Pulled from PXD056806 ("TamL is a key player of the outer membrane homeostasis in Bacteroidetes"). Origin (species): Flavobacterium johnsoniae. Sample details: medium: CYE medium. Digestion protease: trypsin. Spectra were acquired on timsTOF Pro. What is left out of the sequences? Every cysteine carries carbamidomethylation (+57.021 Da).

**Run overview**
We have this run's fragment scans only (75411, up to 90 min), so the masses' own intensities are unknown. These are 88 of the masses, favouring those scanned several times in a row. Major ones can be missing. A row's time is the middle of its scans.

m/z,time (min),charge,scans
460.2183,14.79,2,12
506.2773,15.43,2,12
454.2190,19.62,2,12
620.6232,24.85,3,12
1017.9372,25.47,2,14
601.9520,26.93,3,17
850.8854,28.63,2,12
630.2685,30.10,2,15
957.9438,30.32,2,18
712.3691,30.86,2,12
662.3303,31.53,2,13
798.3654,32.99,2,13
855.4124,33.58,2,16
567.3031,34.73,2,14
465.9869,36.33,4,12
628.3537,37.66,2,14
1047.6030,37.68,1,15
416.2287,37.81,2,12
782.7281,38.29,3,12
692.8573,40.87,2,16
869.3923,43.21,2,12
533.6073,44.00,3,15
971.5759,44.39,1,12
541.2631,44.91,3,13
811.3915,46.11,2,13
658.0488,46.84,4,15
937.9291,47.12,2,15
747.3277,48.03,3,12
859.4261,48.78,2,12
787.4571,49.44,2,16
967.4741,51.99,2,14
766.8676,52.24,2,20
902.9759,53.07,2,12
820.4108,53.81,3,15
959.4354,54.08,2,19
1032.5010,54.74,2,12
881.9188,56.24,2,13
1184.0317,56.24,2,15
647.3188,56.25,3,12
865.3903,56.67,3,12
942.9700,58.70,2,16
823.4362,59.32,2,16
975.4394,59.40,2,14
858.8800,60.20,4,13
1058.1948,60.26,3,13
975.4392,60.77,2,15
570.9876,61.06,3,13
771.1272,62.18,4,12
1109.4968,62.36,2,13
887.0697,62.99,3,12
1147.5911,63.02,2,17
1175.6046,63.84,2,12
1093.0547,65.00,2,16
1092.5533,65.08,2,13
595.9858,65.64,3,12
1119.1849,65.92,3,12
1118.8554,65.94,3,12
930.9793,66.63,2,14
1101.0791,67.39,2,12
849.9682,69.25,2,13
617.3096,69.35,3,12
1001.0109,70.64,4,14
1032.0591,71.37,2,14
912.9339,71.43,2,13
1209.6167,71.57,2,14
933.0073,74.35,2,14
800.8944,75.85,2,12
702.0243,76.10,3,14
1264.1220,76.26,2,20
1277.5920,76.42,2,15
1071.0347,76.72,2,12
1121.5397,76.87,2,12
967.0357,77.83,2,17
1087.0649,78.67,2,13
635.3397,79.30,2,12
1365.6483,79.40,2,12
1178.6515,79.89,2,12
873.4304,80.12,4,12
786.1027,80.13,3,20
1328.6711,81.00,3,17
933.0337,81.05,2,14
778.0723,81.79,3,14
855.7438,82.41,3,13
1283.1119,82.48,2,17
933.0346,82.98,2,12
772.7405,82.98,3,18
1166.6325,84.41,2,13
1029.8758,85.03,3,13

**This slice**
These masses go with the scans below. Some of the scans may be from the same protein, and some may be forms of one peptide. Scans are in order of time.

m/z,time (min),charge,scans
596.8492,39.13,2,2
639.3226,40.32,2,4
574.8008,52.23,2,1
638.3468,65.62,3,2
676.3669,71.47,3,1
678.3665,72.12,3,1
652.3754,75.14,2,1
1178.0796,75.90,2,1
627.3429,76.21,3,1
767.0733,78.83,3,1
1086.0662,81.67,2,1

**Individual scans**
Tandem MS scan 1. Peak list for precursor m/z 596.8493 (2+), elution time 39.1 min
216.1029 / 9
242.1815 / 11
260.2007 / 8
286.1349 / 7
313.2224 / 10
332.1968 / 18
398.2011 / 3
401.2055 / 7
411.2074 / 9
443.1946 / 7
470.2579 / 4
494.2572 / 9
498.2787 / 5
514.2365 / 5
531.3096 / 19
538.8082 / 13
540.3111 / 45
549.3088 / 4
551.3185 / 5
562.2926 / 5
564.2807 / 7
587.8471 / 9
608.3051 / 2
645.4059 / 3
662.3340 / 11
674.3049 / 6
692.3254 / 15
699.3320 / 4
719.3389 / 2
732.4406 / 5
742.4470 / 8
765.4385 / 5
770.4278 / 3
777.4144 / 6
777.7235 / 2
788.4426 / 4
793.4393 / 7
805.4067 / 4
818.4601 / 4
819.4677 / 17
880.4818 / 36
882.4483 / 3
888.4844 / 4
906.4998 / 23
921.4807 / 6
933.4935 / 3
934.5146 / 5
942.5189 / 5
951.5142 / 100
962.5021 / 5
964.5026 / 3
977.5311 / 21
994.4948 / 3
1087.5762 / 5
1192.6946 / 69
Matches: {"LKASELQYLK": "high"}
Protein: Outer membrane efflux protein (Fjoh_4293, A5FBX4)
Fragment assignments: 951.5142 -> y8 | 1192.6946 -> p | 540.3111 -> y9^2 | 880.4818 -> y7 | 531.3096 -> y9-H2O^2 | 242.1815 -> b2 | 313.2224 -> b3 | 587.8471 -> p-H2O^2 | 742.4470 -> a7 | 260.2007 -> y2 | 401.2055 -> int. ASEL | 793.4393 -> y6 | 551.3185 -> y4 | 770.4278 -> b7 | 933.4935 -> b8

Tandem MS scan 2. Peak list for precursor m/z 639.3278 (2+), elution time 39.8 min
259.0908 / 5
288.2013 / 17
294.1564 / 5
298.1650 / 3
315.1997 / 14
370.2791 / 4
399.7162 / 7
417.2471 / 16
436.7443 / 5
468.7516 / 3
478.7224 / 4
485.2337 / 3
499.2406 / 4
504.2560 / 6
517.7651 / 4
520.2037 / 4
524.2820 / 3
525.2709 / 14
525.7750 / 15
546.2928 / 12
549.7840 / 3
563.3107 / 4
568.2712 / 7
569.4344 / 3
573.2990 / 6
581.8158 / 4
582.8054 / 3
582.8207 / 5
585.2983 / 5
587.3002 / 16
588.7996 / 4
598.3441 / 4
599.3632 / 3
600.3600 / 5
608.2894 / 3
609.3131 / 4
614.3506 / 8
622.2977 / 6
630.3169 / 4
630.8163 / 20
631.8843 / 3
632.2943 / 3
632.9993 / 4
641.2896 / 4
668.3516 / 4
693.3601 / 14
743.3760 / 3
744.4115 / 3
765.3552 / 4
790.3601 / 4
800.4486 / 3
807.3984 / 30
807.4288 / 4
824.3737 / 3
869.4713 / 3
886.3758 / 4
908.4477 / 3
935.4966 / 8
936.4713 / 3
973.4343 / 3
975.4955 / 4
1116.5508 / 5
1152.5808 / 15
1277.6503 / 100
Matches: {"DLNKNFEELR": "high"}
Protein: Outer membrane efflux protein (Fjoh_4293, A5FBX4)
Fragment assignments: 1277.6503 -> p | 807.3984 -> y6 | 630.8163 -> p-NH3^2 | 288.2013 -> y2 | 417.2471 -> y3 | 525.7750 -> y8^2 13C | 693.3601 -> y5 | 525.2709 -> y8^2 | 546.2928 -> y4 | 935.4966 -> y7 | 568.2712 -> b5-NH3 | 573.2990 -> y9-NH3^2 | 504.2560 -> int. NKNF | 585.2983 -> b5 | 581.8158 -> y9^2 | 630.3169 -> p-H2O^2 | 790.3601 -> y6-NH3 | 520.2037 -> int. NFEE | 973.4343 -> b8-NH3

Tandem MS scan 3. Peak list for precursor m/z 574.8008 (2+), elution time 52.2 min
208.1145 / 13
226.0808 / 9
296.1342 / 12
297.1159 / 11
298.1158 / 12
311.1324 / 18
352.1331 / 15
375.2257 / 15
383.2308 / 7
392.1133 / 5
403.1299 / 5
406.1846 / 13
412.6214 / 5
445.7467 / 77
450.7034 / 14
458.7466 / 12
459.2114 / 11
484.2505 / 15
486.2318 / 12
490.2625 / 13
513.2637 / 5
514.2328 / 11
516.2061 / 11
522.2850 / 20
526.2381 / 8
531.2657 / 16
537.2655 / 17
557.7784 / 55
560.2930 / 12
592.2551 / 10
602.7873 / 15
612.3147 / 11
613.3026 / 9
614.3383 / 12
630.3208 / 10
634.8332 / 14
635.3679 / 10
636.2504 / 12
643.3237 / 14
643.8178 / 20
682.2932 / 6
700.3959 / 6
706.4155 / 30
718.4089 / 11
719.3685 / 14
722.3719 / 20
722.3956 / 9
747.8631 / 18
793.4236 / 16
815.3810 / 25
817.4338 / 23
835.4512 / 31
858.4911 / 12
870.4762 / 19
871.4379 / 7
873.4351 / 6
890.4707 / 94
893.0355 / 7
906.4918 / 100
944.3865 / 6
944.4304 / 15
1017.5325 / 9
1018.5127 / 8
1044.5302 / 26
Matches: {"NQAEALFLDK": "high"}
Protein: Outer membrane efflux protein (Fjoh_4293, A5FBX4)
Fragment assignments: 906.4918 -> y8 | 835.4512 -> y7 | 706.4155 -> y6 | 817.4338 -> y7-H2O | 522.2850 -> y4 | 375.2257 -> y3 | 296.1342 -> b3-H2O | 486.2318 -> a5 | 514.2328 -> b5 | 297.1159 -> b3-NH3 | 635.3679 -> y5 | 226.0808 -> b2-NH3 | 1017.5325 -> y9-NH3

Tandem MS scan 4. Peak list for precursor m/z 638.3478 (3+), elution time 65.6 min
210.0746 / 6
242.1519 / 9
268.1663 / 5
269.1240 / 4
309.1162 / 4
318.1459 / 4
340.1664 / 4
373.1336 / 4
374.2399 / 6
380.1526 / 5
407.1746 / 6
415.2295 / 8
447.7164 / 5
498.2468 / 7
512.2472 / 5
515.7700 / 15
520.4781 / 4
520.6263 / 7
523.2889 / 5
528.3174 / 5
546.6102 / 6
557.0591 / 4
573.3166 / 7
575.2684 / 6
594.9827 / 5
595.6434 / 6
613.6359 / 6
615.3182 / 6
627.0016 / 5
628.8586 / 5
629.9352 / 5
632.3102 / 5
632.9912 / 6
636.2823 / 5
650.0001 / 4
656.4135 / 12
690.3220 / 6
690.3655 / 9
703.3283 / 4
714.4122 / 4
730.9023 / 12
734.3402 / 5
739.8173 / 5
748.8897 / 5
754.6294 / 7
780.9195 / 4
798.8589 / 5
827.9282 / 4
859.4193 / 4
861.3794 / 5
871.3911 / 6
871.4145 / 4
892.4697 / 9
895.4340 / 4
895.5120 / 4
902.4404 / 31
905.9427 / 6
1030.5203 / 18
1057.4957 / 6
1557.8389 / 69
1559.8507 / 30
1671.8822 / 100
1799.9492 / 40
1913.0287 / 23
Matches: {"LQNPGFLLKPDMNANIK": "high"}
Protein: Membrane fusion protein, cobalt-zinc-cadmium efflux system (SAMN05444388_1217, A0A1M5VXF2)
Fragment assignments: 1671.8822 -> y15 | 1557.8389 -> y14 | 1799.9492 -> y16 | 902.4404 -> y8 | 1913.0287 -> p | 1030.5203 -> y9 | 515.7700 -> y9^2 | 656.4135 -> int. PGFLLK | 730.9023 -> y13^2 | 242.1519 -> b2 | 690.3655 -> y6 | 374.2399 -> y3 | 528.3174 -> int. PGFLL | 628.8586 -> y11^2 | 269.1240 -> int. NPG | 827.9282 -> y15-NH3^2

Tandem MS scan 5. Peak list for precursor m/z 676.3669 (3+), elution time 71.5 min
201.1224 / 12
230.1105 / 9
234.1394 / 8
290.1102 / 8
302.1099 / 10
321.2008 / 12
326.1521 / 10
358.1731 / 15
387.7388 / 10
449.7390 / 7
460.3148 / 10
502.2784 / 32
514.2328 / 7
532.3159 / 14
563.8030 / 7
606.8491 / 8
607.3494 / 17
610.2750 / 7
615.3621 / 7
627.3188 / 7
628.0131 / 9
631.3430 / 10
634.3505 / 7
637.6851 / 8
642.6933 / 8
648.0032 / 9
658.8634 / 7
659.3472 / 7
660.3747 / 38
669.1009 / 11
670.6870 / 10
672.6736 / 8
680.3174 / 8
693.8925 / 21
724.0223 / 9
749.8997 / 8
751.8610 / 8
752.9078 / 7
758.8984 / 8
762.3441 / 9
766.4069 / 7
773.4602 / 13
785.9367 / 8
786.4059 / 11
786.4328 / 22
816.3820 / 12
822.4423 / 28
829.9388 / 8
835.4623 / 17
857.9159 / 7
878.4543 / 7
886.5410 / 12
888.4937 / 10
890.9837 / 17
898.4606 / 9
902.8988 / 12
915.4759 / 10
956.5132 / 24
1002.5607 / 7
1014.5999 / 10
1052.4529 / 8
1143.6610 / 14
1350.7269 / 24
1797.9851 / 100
Matches: {"TQQVNAELEQLIQTAGKR": "high"}
Protein: Outer membrane efflux protein (Fjoh_4293, A5FBX4)
Fragment assignments: 1797.9851 -> y16 | 660.3747 -> y6 | 835.4623 -> y15^2 | 890.9837 -> y16-NH3^2 | 358.1731 -> b3 | 532.3159 -> y5 | 1143.6610 -> y10 | 773.4602 -> y7 | 886.5410 -> y8 | 1014.5999 -> y9 | 670.6870 -> p-NH3^3 | 230.1105 -> b2 | 785.9367 -> y14^2

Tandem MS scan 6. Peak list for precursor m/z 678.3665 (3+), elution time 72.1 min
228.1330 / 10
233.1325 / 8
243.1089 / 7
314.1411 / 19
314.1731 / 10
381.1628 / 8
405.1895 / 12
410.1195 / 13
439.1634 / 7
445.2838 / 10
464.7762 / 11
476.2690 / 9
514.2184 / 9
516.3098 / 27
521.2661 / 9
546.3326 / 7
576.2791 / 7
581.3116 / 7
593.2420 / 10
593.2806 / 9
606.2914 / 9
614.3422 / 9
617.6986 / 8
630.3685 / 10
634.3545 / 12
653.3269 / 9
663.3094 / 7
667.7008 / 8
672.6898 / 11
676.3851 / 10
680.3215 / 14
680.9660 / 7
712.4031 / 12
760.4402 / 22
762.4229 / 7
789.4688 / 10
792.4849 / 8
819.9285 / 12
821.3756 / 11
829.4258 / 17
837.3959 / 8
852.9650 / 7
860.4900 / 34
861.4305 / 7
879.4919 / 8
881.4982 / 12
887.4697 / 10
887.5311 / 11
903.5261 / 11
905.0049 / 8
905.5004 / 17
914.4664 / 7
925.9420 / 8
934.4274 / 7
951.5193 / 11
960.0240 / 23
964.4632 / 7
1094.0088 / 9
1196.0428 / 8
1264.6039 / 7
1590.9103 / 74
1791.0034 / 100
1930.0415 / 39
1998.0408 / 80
Matches: {"NQAEALFLDKNISLISEK": "high"}
Protein: Outer membrane efflux protein (Fjoh_4293, A5FBX4)
Fragment assignments: 1791.0034 -> y16 | 1590.9103 -> y14 | 860.4900 -> y15^2 | 516.3098 -> y9^2 | 960.0240 -> y17^2 | 760.4402 -> y13^2 | 314.1411 -> b3 | 903.5261 -> y8 | 951.5193 -> y17-NH3^2 | 672.6898 -> p-NH3^3 | 676.3851 -> y6 | 789.4688 -> y7 | 314.1731 -> int. EAL | 228.1330 -> int. NI | 445.2838 -> int. ALFL | 630.3685 -> y11^2 | 887.4697 -> b8 | 476.2690 -> y4 | 514.2184 -> b5 | 879.4919 -> b16^2 | 243.1089 -> b2

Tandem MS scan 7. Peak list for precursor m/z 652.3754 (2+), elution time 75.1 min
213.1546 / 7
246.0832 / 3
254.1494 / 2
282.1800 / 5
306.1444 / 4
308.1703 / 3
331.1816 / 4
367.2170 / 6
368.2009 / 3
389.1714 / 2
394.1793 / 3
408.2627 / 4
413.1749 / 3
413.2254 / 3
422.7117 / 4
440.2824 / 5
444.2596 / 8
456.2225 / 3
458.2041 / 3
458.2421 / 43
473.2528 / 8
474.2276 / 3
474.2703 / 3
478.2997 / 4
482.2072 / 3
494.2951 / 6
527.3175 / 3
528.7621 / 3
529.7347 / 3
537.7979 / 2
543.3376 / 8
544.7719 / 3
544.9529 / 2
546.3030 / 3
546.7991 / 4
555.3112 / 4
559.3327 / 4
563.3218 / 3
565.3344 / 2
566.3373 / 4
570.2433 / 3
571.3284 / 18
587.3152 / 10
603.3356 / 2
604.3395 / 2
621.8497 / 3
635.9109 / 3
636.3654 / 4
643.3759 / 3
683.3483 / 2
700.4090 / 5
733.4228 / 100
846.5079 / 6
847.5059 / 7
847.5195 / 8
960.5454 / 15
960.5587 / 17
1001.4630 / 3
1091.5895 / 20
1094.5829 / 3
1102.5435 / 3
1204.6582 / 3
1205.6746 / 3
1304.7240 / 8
Matches: {"VLMNLPAASFIK": "high"}
Protein: Outer membrane efflux protein (Fjoh_4293, A5FBX4)
Fragment assignments: 733.4228 -> y7 | 458.2421 -> b4 | 1091.5895 -> y10 | 571.3284 -> b5 | 960.5454 -> y9 | 587.3152 -> int. PAASFI | 847.5059 -> y8 13C | 846.5079 -> y8 | 494.2951 -> y4 | 367.2170 -> y7^2 | 282.1800 -> int. LPA | 636.3654 -> y6 | 306.1444 -> int. ASF | 643.3759 -> p-H2O^2 | 1204.6582 -> y11 | 546.3030 -> y10^2 | 565.3344 -> y5

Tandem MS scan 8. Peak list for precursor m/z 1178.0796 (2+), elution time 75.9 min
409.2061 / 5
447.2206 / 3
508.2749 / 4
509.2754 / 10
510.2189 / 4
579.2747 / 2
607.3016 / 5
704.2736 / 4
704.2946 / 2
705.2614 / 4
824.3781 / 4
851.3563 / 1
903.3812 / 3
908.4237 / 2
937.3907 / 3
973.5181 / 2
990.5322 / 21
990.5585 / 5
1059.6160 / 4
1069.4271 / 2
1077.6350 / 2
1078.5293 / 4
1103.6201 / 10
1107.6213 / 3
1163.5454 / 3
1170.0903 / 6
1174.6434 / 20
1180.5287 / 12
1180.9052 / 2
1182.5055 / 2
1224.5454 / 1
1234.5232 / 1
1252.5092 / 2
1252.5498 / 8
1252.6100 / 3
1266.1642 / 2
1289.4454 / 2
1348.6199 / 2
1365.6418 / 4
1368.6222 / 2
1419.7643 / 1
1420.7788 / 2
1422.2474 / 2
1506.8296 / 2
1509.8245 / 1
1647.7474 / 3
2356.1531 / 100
Matches: {"LSYNENESMIAIPSNAIVFDK": "fairly high"}
Protein: Membrane fusion protein, cobalt-zinc-cadmium efflux system (SAMN05444388_1217, A0A1M5VXF2)
Fragment assignments: 990.5322 -> y9 | 1174.6434 -> y11 | 1103.6201 -> y10 | 1252.5498 -> b11 | 409.2061 -> y3 | 508.2749 -> y4 | 1365.6418 -> b12 | 937.3907 -> b8 | 704.2946 -> b6-NH3 | 973.5181 -> y9-NH3 | 1348.6199 -> b12-NH3 | 1234.5232 -> b11-H2O

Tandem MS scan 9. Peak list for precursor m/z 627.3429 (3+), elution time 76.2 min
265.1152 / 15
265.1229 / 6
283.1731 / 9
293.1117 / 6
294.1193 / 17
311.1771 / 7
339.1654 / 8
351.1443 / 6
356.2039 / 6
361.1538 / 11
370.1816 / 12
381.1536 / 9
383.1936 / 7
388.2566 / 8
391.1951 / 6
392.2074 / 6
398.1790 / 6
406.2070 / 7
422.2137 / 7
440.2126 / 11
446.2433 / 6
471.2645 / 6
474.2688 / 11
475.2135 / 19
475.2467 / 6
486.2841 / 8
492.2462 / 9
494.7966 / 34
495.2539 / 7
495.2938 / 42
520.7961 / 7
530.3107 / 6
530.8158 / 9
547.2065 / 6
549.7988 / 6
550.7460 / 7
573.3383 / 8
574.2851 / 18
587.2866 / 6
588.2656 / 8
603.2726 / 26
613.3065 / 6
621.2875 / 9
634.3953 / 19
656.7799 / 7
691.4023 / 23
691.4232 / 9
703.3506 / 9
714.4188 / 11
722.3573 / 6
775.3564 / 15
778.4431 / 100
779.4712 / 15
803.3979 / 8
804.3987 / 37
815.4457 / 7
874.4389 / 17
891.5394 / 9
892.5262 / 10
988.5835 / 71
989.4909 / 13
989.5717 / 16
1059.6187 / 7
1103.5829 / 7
Matches: {"AGSIYEVTAPISGFVIQK": "high"}
Protein: Membrane fusion protein, cobalt-zinc-cadmium efflux system (SAMN05444388_1217, A0A1M5VXF2)
Fragment assignments: 778.4431 -> y7 | 988.5835 -> y9 | 494.7966 -> y9^2 | 603.2726 -> b6-H2O | 634.3953 -> y5 | 874.4389 -> b9-H2O | 989.4909 -> b10 | 492.2462 -> b5 | 891.5394 -> y8 | 621.2875 -> b6 | 691.4232 -> y6 | 486.2841 -> y9-NH3^2 | 803.3979 -> b8-H2O | 388.2566 -> y3 | 311.1771 -> b4-H2O | 1059.6187 -> y10 | 293.1117 -> int. YE | 530.3107 -> y10^2 | 391.1951 -> int. SGFV

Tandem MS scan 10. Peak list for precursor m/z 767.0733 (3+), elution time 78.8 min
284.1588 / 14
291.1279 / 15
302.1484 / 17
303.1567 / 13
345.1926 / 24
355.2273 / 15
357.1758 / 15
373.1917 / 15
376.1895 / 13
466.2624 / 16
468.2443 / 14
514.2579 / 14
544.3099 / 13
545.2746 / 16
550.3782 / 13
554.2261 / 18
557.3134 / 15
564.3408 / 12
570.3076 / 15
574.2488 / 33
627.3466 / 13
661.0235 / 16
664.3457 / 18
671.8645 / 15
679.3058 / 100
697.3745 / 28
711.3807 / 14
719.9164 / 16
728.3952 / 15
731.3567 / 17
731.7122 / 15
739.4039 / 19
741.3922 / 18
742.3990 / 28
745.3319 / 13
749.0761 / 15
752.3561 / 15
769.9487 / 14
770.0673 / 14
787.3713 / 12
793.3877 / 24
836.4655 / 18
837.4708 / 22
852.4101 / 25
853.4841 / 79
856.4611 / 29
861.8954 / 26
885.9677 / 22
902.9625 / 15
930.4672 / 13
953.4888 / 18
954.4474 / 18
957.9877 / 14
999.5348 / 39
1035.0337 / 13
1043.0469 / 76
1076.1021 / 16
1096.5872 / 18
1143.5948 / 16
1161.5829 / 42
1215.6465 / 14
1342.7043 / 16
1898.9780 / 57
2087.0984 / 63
Matches: {"TLSVQSEVLQAYQDFITTKK": "fairly high"}
Protein: Outer membrane efflux protein (Fjoh_4293, A5FBX4)
Fragment assignments: 1043.0469 -> y18^2 | 1898.9780 -> y16 | 999.5348 -> y17^2 | 885.9677 -> y15^2 | 1143.5948 -> y9 | 1342.7043 -> y11 | 671.8645 -> y11^2 | 728.3952 -> y12^2 | 284.1588 -> b3-H2O

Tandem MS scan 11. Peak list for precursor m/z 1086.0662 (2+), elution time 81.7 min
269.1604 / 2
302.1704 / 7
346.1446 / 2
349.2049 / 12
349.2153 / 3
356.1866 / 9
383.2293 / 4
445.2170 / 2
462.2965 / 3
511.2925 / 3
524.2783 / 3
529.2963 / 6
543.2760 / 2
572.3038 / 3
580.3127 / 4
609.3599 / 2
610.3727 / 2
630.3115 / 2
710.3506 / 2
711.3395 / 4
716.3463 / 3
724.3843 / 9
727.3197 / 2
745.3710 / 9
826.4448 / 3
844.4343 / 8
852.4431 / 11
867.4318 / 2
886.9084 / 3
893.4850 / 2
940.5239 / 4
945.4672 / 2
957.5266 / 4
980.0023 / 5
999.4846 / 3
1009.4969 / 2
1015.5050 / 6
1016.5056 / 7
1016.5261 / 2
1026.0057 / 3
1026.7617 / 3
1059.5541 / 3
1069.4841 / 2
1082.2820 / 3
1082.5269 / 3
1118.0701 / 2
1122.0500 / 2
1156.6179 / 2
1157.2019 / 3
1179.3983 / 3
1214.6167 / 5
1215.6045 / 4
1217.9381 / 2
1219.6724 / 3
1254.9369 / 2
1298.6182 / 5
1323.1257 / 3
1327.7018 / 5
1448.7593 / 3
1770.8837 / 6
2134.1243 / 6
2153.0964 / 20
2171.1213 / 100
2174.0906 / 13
Compared with scan 10, the neutral mass is about 128.08 Da lighter. Shifted by that mass: scan 10's y9 to 1015.5050 (y8 here), y11 to 1214.6167 (y10 here), y16 to 1770.8837 (y15 here).
Matches: {"TLSVQSEVLQAYQDFITTK": "high"}
Protein: Outer membrane efflux protein (Fjoh_4293, A5FBX4)
Fragment assignments: 2171.1213 -> p | 349.2049 -> y3 | 852.4431 -> y7 | 724.3843 -> y6 | 745.3710 -> b7 | 844.4343 -> b8 | 302.1704 -> b3 | 1016.5056 -> y8 13C | 1770.8837 -> y15 | 529.2963 -> b5 | 1015.5050 -> y8 | 1327.7018 -> y11 | 1214.6167 -> y10 | 957.5266 -> b9 | 383.2293 -> b4-H2O | 511.2925 -> b5-H2O | 462.2965 -> y4 | 1156.6179 -> b11 | 609.3599 -> y5

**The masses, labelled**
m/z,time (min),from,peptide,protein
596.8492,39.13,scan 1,LKASELQYLK,Outer membrane efflux protein (A5FBX4)
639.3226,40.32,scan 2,DLNKNFEELR,Outer membrane efflux protein (A5FBX4)
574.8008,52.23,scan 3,NQAEALFLDK,Outer membrane efflux protein (A5FBX4)
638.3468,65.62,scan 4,LQNPGFLLKPDMNANIK,"Membrane fusion protein, cobalt-zinc-cadmium efflux system (A0A1M5VXF2)"
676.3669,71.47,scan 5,TQQVNAELEQLIQTAGKR,Outer membrane efflux protein (A5FBX4)
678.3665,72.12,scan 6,NQAEALFLDKNISLISEK,Outer membrane efflux protein (A5FBX4)
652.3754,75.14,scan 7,VLMNLPAASFIK,Outer membrane efflux protein (A5FBX4)
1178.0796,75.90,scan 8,LSYNENESMIAIPSNAIVFDK,"Membrane fusion protein, cobalt-zinc-cadmium efflux system (A0A1M5VXF2)"
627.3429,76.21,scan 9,AGSIYEVTAPISGFVIQK,"Membrane fusion protein, cobalt-zinc-cadmium efflux system (A0A1M5VXF2)"
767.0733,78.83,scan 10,TLSVQSEVLQAYQDFITTKK,Outer membrane efflux protein (A5FBX4)
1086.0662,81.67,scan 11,TLSVQSEVLQAYQDFITTK,Outer membrane efflux protein (A5FBX4)

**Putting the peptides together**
- Scans 1, 2, 3, 5, 6, 7, 10 and 11: 8 peptides of Outer membrane efflux protein (Fjoh_4293, A5FBX4). These scans cover residues 16-33, 80-97, 174-183, 201-212, 322-341 and 395-404 of its 412 residues.
- Scans 4, 8 and 9: 3 peptides of Membrane fusion protein, cobalt-zinc-cadmium efflux system (SAMN05444388_1217, A0A1M5VXF2). These scans cover residues 171-188 and 269-306 of its 361 residues.